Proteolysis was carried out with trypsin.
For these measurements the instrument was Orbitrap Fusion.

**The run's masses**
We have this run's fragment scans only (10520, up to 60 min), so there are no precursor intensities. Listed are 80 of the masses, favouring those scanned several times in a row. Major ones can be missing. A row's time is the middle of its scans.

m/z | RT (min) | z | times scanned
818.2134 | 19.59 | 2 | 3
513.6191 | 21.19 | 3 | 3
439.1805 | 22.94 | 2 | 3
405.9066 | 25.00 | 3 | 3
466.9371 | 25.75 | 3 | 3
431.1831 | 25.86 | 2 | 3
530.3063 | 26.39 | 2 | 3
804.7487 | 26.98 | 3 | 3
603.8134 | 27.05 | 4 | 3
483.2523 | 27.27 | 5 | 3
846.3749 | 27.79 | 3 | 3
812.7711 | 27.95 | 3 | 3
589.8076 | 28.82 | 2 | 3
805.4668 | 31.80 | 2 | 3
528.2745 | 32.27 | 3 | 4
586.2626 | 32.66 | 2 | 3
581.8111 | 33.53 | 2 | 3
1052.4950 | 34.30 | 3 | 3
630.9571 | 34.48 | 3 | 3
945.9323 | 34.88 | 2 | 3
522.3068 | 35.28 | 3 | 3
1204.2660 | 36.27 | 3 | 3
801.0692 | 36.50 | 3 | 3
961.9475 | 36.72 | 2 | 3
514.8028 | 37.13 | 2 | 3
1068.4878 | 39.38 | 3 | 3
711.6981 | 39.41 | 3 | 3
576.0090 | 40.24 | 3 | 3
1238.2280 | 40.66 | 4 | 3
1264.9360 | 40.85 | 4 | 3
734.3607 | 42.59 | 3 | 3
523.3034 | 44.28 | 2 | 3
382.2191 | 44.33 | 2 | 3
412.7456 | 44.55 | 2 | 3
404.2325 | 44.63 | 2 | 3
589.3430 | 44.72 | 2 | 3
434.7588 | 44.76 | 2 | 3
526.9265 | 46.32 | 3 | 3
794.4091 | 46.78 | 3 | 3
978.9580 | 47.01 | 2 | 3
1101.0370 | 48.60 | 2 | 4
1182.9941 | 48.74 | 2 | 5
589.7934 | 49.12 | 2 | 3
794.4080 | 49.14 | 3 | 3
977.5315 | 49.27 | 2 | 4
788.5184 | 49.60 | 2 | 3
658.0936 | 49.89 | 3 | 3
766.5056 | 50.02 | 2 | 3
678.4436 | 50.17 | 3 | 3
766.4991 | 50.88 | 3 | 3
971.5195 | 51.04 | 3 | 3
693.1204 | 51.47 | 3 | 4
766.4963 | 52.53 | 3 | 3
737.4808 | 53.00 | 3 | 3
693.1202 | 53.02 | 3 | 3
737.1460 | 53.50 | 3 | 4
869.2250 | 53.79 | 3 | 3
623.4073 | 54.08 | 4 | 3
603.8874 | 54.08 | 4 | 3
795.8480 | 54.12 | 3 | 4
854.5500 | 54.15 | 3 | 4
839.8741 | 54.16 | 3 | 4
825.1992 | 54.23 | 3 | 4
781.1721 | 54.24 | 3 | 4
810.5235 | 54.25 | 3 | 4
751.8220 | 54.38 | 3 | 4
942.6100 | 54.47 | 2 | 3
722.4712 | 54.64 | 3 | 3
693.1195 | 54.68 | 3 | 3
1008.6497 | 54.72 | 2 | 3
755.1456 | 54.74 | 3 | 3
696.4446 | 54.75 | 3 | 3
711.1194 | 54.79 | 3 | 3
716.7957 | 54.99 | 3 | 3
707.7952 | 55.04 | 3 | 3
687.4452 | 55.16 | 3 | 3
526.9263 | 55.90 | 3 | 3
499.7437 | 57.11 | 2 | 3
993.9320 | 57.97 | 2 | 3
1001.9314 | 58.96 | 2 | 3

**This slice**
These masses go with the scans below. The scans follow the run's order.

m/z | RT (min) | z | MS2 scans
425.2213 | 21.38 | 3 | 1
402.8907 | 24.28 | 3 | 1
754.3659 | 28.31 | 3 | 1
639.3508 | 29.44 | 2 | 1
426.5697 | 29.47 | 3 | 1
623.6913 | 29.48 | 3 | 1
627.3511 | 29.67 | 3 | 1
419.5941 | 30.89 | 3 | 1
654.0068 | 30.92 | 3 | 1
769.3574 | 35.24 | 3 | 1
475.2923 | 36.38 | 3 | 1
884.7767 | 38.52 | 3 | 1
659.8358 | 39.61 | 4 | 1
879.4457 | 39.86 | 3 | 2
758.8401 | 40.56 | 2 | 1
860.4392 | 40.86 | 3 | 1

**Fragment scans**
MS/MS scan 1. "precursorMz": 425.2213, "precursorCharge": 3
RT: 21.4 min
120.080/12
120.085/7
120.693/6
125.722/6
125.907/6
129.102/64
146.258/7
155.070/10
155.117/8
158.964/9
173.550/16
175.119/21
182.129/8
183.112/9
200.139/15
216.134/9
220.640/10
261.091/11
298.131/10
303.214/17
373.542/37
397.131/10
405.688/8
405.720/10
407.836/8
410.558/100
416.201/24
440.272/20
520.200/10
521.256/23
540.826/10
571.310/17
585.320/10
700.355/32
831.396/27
Candidate: SKQVMEMHKR
Estimated confidence: firm, 99%
Labelled peaks:
175.119	y1
216.134	b2
220.640	y3^2
303.214	y2
416.201	y6^2
440.272	y3
521.256	y8-17^2
571.310	y4
700.355	y5
831.396	y6

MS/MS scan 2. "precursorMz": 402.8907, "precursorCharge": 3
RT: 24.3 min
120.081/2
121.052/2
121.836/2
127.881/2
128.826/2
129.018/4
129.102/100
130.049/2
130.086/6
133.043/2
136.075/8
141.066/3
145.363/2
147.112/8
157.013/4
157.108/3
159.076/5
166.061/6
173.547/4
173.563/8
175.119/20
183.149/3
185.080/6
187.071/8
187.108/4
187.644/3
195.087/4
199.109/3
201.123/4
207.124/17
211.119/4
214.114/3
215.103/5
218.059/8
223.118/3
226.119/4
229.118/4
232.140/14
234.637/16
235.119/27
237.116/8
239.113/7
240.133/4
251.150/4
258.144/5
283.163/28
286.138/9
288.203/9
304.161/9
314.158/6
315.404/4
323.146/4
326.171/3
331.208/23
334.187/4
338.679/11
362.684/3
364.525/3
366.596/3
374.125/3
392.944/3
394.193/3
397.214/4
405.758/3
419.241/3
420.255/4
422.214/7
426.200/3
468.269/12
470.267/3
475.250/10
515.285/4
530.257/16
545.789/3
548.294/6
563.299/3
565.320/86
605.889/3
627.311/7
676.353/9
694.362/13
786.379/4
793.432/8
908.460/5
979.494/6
Candidate: VKADVEPHVGR
Estimated confidence: firm, 99%
Labelled peaks:
157.108	y1-18
175.119	y1
199.109	b4-17^2
232.140	y2
234.637	y4^2
283.163	y5^2
286.138	int ADV
326.171	int VEP
331.208	y3
334.187	int PHV
338.679	y6-18^2
468.269	y4
545.789	y10-17^2
548.294	y5-17
565.320	y5
676.353	y6-18
694.362	y6
793.432	y7
908.460	y8
979.494	y9

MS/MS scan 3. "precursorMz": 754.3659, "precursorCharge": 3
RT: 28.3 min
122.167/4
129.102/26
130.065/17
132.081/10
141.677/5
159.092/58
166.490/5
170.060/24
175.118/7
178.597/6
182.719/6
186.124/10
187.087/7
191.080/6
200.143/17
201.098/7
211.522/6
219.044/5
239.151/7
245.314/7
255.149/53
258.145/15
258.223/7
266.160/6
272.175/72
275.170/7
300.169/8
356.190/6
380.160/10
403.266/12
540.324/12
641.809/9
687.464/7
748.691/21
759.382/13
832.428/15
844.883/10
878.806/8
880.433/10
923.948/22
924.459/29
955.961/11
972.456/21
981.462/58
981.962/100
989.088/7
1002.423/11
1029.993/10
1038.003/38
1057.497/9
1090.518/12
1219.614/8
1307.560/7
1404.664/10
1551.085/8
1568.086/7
Candidate: WLDSNQLADKEEYEHKQK
Estimated confidence: firm, 99%
Labelled peaks:
129.102	y1-18
159.092	imm W
258.145	y2-17
266.160	int HK
272.175	a2
275.170	y2
300.169	b2
356.190	int NQL
403.266	y3
540.324	y4
641.809	b11-18^2
748.691	prec-17^3
759.382	y12^2
832.428	y6
880.433	y14^2
923.948	y15^2
972.456	y16-18^2
981.462	y16^2
981.962	y16^2 isotope
1038.003	y17^2
1090.518	y8
1404.664	y11

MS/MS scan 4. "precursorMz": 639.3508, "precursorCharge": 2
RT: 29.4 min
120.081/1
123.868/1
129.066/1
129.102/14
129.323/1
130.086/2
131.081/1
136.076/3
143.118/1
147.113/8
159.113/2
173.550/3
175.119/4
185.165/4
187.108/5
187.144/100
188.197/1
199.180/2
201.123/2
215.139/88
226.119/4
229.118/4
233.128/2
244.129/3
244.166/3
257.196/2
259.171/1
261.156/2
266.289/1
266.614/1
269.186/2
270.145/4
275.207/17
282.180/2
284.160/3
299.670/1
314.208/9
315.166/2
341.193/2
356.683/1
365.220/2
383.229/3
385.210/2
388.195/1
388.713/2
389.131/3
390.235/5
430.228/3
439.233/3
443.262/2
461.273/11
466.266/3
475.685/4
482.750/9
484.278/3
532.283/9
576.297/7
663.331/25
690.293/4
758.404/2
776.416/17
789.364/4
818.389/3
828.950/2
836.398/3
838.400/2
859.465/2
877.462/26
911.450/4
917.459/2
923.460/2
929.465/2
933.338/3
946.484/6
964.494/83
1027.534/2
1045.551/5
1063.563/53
Candidate: TLVSTLSDADKK
Estimated confidence: firm, 99%
Labelled peaks:
129.102	y1-18
130.086	y1-17
147.113	y1
159.113	int VS-28
187.108	int VS
187.144	a2
201.123	int LS
215.139	b2
244.129	int DK
257.196	y2-18
275.207	y2
314.208	b3
315.166	int ADK
383.229	b4-18
388.713	y7^2
389.131	int SDAD
390.235	y3
430.228	y8-18^2
439.233	y8^2
443.262	y4-18
461.273	y4
482.750	y9^2
484.278	b5-18
532.283	y10^2
576.297	y5
663.331	y6
758.404	y7-18
776.416	y7
877.462	y8
946.484	y9-18
964.494	y9
1045.551	y10-18
1063.563	y10

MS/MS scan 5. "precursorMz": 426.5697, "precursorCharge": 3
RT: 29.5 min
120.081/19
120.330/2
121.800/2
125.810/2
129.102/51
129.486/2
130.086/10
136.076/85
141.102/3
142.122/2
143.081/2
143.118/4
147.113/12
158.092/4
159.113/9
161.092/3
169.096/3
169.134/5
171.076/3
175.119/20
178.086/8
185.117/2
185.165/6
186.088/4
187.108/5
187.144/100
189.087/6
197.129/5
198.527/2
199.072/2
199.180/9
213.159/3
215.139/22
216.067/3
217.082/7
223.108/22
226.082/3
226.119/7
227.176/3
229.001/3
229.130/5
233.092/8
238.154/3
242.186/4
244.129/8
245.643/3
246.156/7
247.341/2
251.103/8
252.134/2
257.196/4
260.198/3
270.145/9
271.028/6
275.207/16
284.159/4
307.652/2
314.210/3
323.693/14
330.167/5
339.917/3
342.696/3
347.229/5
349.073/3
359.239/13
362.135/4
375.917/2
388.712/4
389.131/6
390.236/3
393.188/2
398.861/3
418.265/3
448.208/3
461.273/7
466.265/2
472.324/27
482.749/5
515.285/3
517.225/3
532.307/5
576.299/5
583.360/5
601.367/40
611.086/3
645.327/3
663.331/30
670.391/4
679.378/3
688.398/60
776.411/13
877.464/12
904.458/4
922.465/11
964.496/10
The same neutral mass as scan 4, in a different charge state and at about the same time. The peaks in common include that scan's y4, y5, y6, y7, y7^2, y8, y9 and y9^2.
Candidate: TLVSTLSDADKK
Estimated confidence: firm, 99%
Labelled peaks:
129.102	y1-18
130.086	y1-17
147.113	y1
187.108	y3-17^2
187.144	a2
197.129	b2-18
215.139	b2
257.196	y2-18
275.207	y2
314.210	b3
388.712	y7^2
389.131	int SDAD
390.236	y3
461.273	y4
482.749	y9^2
576.299	y5
645.327	y6-18
663.331	y6
776.411	y7
877.464	y8
964.496	y9

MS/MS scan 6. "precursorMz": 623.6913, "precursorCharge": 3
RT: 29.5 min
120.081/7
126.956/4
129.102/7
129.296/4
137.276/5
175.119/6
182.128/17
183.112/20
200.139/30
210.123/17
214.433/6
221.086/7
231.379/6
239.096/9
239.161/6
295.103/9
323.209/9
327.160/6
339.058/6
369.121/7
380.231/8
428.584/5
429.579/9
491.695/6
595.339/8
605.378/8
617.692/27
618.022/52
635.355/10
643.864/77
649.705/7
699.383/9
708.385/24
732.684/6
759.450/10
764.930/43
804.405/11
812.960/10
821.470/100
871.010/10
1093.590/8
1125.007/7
Candidate: QVIIEPHRHPGVFIAR
Estimated confidence: firm, 99%
Labelled peaks:
120.081	imm F
175.119	y1
200.139	a2
210.123	b2-18
323.209	b3-18
380.231	y7^2
595.339	y10^2
605.378	y5
617.692	prec-18^3
618.022	prec-17^3
635.355	y11-17^2
643.864	y11^2
699.383	y12-18^2
708.385	y12^2
759.450	y7
764.930	y13^2
812.960	y14-17^2
821.470	y14^2
871.010	y15^2
1093.590	b9-17

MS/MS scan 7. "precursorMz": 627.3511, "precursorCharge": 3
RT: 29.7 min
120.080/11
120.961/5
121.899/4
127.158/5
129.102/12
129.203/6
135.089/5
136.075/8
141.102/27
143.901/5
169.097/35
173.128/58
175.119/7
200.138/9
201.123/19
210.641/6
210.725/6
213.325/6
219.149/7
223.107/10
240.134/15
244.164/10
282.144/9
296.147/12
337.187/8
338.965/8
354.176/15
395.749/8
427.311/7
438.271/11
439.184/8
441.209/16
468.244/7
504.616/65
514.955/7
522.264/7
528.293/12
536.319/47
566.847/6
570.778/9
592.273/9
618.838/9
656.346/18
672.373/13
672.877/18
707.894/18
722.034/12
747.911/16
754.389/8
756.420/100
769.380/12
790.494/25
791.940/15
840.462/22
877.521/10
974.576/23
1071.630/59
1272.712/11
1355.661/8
Candidate: SLPAPAANSPPSPVRPPPK
Estimated confidence: firm, 99%
Labelled peaks:
129.102	y1-18
141.102	int PA-28
169.097	int PA
173.128	a2
201.123	b2
240.134	int APA
244.164	y2
282.144	int SPP
337.187	int PAPA
354.176	int PAAN
395.749	y7^2
438.271	y4
441.209	int PAANS
522.264	int PAPAAN
528.293	y16^3
536.319	y10^2
672.373	y13^2
672.877	y13^2 isotope
707.894	y14^2
747.911	y15-17^2
756.420	y15^2
790.494	y7
791.940	y16^2
840.462	y17^2
877.521	y8
974.576	y9
1071.630	y10
1272.712	y12

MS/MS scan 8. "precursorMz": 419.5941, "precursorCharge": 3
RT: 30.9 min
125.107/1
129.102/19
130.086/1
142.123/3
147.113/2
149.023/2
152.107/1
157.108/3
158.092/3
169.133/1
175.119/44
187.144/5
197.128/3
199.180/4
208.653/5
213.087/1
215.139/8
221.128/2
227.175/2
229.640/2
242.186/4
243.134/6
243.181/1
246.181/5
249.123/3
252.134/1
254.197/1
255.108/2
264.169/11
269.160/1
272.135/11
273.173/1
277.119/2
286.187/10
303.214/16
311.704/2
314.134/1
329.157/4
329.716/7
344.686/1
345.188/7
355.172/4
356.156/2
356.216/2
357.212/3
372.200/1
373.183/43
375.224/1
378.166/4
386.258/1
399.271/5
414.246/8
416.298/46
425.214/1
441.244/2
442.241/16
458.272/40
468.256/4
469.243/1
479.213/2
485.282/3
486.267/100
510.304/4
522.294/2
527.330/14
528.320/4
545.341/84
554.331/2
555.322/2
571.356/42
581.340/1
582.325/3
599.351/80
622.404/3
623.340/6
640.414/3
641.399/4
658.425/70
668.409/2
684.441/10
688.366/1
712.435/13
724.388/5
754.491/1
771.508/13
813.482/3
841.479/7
Candidate: LKNELLEIKR with an M+1 precursor
Estimated confidence: good, 90%
Labelled peaks:
157.108	y1-18
158.092	y1-17
175.119	y1
208.653	y3^2
242.186	b2
264.169	y4-18^2
273.173	y4^2
286.187	y2-17
303.214	y2
329.716	y5^2
356.216	int ELL
386.258	y6^2
399.271	y3-17
416.298	y3
527.330	y4-18
545.341	y4
640.414	y5-18
641.399	y5-17
658.425	y5
771.508	y6

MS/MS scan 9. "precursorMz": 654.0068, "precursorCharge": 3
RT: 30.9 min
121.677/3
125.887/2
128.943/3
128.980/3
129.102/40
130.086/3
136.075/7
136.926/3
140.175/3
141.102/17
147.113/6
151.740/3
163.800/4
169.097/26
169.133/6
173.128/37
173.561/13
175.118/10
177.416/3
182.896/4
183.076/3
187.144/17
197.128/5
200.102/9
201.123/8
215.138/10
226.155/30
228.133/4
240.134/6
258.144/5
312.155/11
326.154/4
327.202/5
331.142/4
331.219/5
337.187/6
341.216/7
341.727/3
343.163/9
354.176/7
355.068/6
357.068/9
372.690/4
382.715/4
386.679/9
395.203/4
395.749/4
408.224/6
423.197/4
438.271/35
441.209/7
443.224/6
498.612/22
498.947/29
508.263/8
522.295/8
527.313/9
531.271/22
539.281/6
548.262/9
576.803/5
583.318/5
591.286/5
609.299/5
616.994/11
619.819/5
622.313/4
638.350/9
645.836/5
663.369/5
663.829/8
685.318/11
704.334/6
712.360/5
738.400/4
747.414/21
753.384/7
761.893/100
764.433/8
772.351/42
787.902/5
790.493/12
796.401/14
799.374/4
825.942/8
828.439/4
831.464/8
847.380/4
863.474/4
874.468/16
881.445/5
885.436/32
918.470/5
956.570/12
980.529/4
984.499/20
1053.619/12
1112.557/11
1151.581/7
Against scan 7, the neutral mass is about 79.97 Da heavier. Recurring here: that scan's b2, y4, y7 and y7^2. Shifted by that mass, divided by the ion's charge: scan 7's y13^2 to 712.360, y15^2 to 796.401.
Candidate: SLPAPAANSPPS(+79.97)PVRPPPK
Estimated confidence: good, 95%
Labelled peaks:
129.102	y1-18
130.086	y1-17
147.113	y1
173.128	a2
201.123	b2
226.155	y2-18
240.134	int APA
337.187	int PAPA
341.216	y3
354.176	int PAAN
395.749	y7^2
408.224	int PAPAA
438.271	y4
441.209	int PAANS
527.313	y10-98^2
619.819	y11^2
663.369	y13-98^2
712.360	y13^2
747.414	y15-98^2
790.493	y7
796.401	y15^2
831.464	y17-98^2
956.570	y9-98
1053.619	y10-98

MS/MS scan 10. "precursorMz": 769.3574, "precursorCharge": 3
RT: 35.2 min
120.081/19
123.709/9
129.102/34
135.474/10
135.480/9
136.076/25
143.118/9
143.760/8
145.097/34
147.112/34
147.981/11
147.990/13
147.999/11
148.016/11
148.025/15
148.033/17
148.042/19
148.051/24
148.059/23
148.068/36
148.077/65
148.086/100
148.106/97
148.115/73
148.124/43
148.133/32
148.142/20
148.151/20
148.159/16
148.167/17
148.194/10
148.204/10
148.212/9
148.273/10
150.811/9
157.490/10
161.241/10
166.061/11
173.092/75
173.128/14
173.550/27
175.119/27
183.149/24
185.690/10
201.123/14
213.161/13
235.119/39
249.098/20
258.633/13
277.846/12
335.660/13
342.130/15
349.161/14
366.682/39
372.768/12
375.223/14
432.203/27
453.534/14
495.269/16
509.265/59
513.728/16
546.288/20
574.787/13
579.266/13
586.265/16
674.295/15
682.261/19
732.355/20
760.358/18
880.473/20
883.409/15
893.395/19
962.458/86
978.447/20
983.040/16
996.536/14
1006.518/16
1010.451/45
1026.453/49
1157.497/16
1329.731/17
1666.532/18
Candidate: TALPHNVFHMMPEDVTYM(+15.99)R with an M+1 precursor
Estimated confidence: firm, 99%
Labelled peaks:
120.081	imm F
136.076	imm Y
145.097	a2
173.092	b2
175.119	y1
342.130	int PED
349.161	int PHN
509.265	b9^2
513.728	y8^2
574.787	b10^2
586.265	y4
732.355	int PHNVFH
880.473	b8
893.395	y14^2
962.458	y8-64
978.447	y16-64^2
1010.451	y16^2
1026.453	y8
1157.497	y9

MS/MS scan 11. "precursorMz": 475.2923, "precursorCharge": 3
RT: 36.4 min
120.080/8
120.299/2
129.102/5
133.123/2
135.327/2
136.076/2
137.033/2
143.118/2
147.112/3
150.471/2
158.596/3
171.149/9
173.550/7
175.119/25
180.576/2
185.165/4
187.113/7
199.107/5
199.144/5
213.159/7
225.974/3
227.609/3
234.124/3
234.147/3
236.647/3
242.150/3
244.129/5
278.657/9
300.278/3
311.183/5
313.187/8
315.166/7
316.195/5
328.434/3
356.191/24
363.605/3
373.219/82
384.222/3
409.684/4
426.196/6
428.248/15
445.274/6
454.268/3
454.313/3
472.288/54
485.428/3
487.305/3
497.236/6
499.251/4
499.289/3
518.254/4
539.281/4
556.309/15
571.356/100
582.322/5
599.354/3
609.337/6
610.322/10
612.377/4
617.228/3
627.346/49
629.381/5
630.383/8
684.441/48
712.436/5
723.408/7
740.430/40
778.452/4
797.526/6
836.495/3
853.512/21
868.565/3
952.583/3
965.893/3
Candidate: KDAIQALIVVPTR
Estimated confidence: firm, 99%
Labelled peaks:
171.149	int VV-28
175.119	y1
185.165	int IV-28
187.113	y3^2
199.107	int PT
199.144	int VV
213.159	int IV
236.647	y4^2
242.150	int IQ
244.129	b2
278.657	b5^2
313.187	int AIQ
315.166	b3
356.191	y3-17
373.219	y3
384.222	int AIQA
428.248	b4
472.288	y4
539.281	b5-17
556.309	b5
571.356	y5
599.354	a6
609.337	b6-18
610.322	b6-17
627.346	b6
684.441	y6
712.436	prec^2
723.408	b7-17
740.430	b7
797.526	y7
836.495	b8-17
853.512	b8
868.565	y8
952.583	b9

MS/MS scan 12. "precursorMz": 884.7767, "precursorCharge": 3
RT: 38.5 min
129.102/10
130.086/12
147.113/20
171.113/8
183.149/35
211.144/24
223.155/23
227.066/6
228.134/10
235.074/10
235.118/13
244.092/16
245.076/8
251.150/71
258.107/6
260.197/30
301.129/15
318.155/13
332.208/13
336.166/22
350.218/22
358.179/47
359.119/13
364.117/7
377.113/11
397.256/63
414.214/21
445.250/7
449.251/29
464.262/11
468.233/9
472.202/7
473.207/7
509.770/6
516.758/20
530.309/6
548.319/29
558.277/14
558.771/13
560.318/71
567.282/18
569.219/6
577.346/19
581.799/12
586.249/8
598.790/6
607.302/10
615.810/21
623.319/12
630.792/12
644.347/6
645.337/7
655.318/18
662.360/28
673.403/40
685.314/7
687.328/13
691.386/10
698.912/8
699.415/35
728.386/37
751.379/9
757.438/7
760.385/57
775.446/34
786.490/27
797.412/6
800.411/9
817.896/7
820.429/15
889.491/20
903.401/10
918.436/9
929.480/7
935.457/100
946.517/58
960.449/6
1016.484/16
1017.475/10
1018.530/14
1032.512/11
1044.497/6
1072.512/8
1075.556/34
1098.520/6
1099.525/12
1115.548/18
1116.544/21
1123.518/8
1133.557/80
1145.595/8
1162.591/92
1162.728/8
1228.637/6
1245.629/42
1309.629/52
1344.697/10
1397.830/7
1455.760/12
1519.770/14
Candidate: TPHLVNLNEDPLM(+15.99)SEC(+57.02)LLYHIK
Estimated confidence: firm, 99%
Labelled peaks:
129.102	y1-18
130.086	y1-17
147.113	y1
171.113	a2
183.149	int PL-28
211.144	int PL
223.155	int HL-28
227.066	int ED-18
228.134	int NL
235.074	int M(+15.99)S
235.118	int PH
244.092	int NE
245.076	int ED
251.150	int HL
260.197	y2
301.129	int YH
318.155	b3-18
336.166	b3
350.218	int HLV
358.179	int PLM(+15.99)
359.119	int NED
364.117	int M(+15.99)SE
377.113	int SEC(+57.02)
397.256	y3
414.214	int LYH
445.250	b8^2
449.251	b4
464.262	int HLVN
472.202	int LNED
473.207	int DPLM(+15.99)
509.770	b9^2
530.309	b5-18
548.319	b5
558.277	b10-18^2
558.771	b10-17^2
560.318	y4
567.282	b10^2
581.799	y9^2
607.302	b11-17^2
615.810	b11^2
623.319	y10-64^2
644.347	b6-18
645.337	b6-17
655.318	y10^2
662.360	b6
673.403	y5
728.386	y12-64^2
751.379	y12-18^2
757.438	b7-18
760.385	y12^2
775.446	b7
786.490	y6
817.896	y13^2
889.491	b8
946.517	y7
1018.530	b9
1044.497	y17-17^2
1075.556	y8
1115.548	b10-18
1116.544	b10-18 isotope
1133.557	b10
1162.591	y9
1245.629	y10-64
1309.629	y10
1455.760	y12-64
1519.770	y12

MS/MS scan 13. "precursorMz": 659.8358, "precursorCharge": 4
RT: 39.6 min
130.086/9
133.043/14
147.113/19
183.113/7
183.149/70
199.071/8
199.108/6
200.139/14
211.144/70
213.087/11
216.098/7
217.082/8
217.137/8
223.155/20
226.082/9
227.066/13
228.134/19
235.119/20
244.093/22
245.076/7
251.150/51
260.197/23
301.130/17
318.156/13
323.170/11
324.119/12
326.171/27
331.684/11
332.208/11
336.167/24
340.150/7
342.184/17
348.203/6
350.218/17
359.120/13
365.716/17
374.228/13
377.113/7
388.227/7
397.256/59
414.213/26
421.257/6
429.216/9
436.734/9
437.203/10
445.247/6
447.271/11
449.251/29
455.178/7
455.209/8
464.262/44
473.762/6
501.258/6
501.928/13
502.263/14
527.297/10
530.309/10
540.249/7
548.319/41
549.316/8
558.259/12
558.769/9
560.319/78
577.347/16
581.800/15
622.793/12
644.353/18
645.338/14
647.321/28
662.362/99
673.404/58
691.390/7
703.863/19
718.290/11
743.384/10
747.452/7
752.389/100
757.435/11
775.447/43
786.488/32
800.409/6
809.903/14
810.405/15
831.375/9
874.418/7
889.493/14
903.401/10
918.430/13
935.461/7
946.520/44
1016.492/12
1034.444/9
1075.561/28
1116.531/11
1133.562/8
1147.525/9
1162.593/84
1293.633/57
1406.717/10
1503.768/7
Compared with scan 12, the neutral mass is about 15.99 Da lighter. The peaks in common include that scan's y3, y4, y5, y6, y7, y8, y9 and y9^2. Shifted by that mass, divided by the ion's charge: scan 12's y10 to 1293.633, y10^2 to 647.321, y12 to 1503.768, y12^2 to 752.389, y13^2 to 809.903.
Candidate: TPHLVNLNEDPLMSEC(+57.02)LLYHIK
Estimated confidence: firm, 99%
Labelled peaks:
130.086	y1-17
133.043	imm C(cam)
147.113	y1
183.149	int PL-28
199.071	int SE-18
199.108	b2
200.139	int NL-28
211.144	int PL
213.087	int DP
216.098	int NE-28
217.082	int SE
223.155	int HL-28
226.082	int NE-18
227.066	int ED-18
228.134	int NL
235.119	int PH
244.093	int NE
245.076	int ED
251.150	int HL
260.197	y2
301.130	int YH
318.156	b3-18
323.170	b6-17^2
326.171	int DPL
331.684	b6^2
336.167	b3
342.184	int PLM
348.203	int PHL
350.218	int HLV
359.120	int NED
377.113	int SEC(+57.02)
388.227	b7^2
397.256	y3
414.213	int LYH
421.257	a4
429.216	int PLMS
436.734	b8-17^2
445.247	b8^2
447.271	int PHLV
449.251	b4
464.262	int HLVN
473.762	y7^2
501.258	b9-17^2
501.928	y12^3
502.263	y12^3 isotope
527.297	int LLYH
530.309	b5-18
548.319	b5
558.259	int PLMSE
558.769	b10-17^2
560.319	y4
581.800	y9^2
644.353	b6-18
645.338	b6-17
647.321	y10^2
662.362	b6
673.404	y5
703.863	y11^2
718.290	int PLMSEC(+57.02)
743.384	y12-18^2
747.452	a7
752.389	y12^2
757.435	b7-18
775.447	b7
786.488	y6
809.903	y13^2
810.405	y13^2 isotope
874.418	y14^2
889.493	b8
946.520	y7
1075.561	y8
1116.531	b10-17
1133.562	b10
1162.593	y9
1293.633	y10
1406.717	y11
1503.768	y12

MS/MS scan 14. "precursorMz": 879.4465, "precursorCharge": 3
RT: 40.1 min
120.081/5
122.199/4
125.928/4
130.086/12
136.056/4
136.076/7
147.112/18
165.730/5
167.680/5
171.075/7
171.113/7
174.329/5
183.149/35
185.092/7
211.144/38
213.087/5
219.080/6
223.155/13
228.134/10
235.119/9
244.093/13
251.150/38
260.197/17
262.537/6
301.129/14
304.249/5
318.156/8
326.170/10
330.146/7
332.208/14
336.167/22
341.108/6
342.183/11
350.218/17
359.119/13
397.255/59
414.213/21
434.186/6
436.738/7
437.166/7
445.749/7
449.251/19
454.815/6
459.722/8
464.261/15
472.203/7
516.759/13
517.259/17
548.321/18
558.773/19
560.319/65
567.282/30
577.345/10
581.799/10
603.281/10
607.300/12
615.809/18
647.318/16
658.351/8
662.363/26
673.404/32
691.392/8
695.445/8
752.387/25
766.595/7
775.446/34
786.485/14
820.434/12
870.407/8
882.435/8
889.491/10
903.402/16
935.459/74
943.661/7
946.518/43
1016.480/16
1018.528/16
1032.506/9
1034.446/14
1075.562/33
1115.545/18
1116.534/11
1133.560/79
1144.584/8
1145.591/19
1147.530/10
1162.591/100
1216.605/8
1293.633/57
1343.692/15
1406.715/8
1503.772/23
The same neutral mass as scan 13, in a different charge state. The peaks in common include that scan's y8, y9, y9^2, y10, y10^2, y11, y12 and y12^2.
Candidate: TPHLVNLNEDPLMSEC(+57.02)LLYHIK
Estimated confidence: firm, 99%
Labelled peaks:
130.086	y1-17
136.076	imm Y
147.112	y1
171.113	a2
183.149	int PL-28
185.092	int DP-28
211.144	int PL
213.087	int DP
219.080	int MS
223.155	int HL-28
228.134	int NL
235.119	int PH
244.093	int NE
251.150	int HL
260.197	y2
301.129	int YH
318.156	b3-18
326.170	int DPL
336.167	b3
341.108	int NED-18
342.183	int PLM
350.218	int HLV
359.119	int NED
397.255	y3
414.213	int LYH
436.738	b8-17^2
449.251	b4
464.261	int HLVN
472.203	int LNED
548.321	b5
558.773	b10-17^2
560.319	y4
567.282	b10^2
581.799	y9^2
607.300	b11-17^2
615.809	b11^2
647.318	y10^2
662.363	b6
673.404	y5
752.387	y12^2
775.446	b7
786.485	y6
889.491	b8
946.518	y7
1018.528	b9
1075.562	y8
1115.545	b10-18
1116.534	b10-17
1133.560	b10
1144.584	y9-18
1162.591	y9
1293.633	y10
1343.692	b12
1406.715	y11
1503.772	y12

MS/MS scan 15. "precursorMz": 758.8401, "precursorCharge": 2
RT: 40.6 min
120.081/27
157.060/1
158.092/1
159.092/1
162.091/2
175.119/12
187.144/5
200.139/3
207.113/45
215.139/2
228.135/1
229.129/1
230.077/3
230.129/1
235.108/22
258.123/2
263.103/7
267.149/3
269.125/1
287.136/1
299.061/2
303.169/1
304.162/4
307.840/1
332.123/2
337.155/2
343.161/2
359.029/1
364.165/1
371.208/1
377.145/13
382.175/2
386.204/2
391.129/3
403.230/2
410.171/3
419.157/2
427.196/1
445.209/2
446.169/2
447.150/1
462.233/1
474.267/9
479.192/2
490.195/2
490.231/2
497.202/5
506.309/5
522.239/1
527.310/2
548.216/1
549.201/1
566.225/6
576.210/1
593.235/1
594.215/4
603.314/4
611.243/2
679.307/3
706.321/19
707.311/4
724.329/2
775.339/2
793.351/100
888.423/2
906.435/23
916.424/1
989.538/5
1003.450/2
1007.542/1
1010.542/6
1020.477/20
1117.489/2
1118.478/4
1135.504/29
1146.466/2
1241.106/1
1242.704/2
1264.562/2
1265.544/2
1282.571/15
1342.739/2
Candidate: SFFDNISCEAVER
Estimated confidence: firm, 99%
Labelled peaks:
120.081	imm F
158.092	y1-17
175.119	y1
200.139	int NI-28
207.113	a2
228.135	int NI
230.077	int DN
235.108	b2
263.103	int FD
287.136	y2-17
304.162	y2
343.161	int DNI
364.165	b3-18
377.145	int FDN
382.175	b3
386.204	y3-17
391.129	int SCEA
403.230	y3
410.171	int FFD
445.209	y8-17^2
474.267	y4
479.192	b4-18
490.231	int FDNI
497.202	b4
593.235	b5-18
594.215	b5-17
603.314	y5
611.243	b5
706.321	y6
724.329	b6
775.339	y7-18
793.351	y7
888.423	y8-18
906.435	y8
1003.450	y9-17
1020.477	y9
1117.489	y10-18
1118.478	y10-17
1135.504	y10
1264.562	y11-18
1265.544	y11-17
1282.571	y11

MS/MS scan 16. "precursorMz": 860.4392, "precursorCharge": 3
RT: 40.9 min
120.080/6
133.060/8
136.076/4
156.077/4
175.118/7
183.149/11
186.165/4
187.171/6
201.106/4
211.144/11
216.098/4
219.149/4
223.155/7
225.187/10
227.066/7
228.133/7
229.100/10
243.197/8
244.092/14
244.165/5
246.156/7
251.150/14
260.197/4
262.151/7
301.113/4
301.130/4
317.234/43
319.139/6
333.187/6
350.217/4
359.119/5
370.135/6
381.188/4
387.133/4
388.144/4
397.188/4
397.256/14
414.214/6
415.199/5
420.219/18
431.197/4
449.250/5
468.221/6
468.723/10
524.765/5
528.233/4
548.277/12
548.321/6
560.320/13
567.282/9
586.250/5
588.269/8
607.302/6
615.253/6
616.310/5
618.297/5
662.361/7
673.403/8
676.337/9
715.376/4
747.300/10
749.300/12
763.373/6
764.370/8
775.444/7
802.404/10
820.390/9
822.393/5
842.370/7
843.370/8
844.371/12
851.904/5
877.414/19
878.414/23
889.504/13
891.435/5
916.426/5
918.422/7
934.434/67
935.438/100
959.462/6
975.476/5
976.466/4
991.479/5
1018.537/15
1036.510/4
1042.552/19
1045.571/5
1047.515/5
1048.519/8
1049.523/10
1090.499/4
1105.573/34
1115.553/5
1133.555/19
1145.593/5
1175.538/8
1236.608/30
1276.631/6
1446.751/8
Against scan 13, this peptide measures about 57.02 Da lighter. The peaks in common include scan 13's b5, b6, b7, b10, y2, y3, y4 and y5. Moved by the same mass: that scan's y9 to 1105.573, y10 to 1236.608, y12 to 1446.751.
Candidate: TPHLVNLNEDPLMSECLLYHIK
Estimated confidence: firm, 99%
Labelled peaks:
136.076	imm Y
260.197	y2
350.217	int HLV
359.119	int NED
397.256	y3
414.214	int LYH
449.250	b4
548.321	b5
560.320	y4
567.282	b10^2
607.302	b11-17^2
662.361	b6
673.403	y5
775.444	b7
959.462	y16^2
1018.537	b9
1105.573	y9
1115.553	b10-18
1133.555	b10
1236.608	y10
1446.751	y12

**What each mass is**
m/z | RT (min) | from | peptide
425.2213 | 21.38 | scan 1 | SKQVMEMHKR
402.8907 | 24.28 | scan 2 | VKADVEPHVGR
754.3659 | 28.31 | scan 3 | WLDSNQLADKEEYEHKQK
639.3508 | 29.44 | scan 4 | TLVSTLSDADKK
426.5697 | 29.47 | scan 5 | TLVSTLSDADKK
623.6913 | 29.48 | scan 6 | QVIIEPHRHPGVFIAR
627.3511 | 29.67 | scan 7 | SLPAPAANSPPSPVRPPPK
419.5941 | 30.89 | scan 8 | LKNELLEIKR with an M+1 precursor
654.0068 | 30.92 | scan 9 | SLPAPAANSPPS(+79.97)PVRPPPK
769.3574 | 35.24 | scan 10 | TALPHNVFHMMPEDVTYM(+15.99)R with an M+1 precursor
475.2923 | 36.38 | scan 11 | KDAIQALIVVPTR
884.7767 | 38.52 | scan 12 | TPHLVNLNEDPLM(+15.99)SEC(+57.02)LLYHIK
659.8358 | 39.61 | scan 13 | TPHLVNLNEDPLMSEC(+57.02)LLYHIK
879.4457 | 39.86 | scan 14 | TPHLVNLNEDPLMSEC(+57.02)LLYHIK
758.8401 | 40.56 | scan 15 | SFFDNISCEAVER
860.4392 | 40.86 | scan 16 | TPHLVNLNEDPLMSECLLYHIK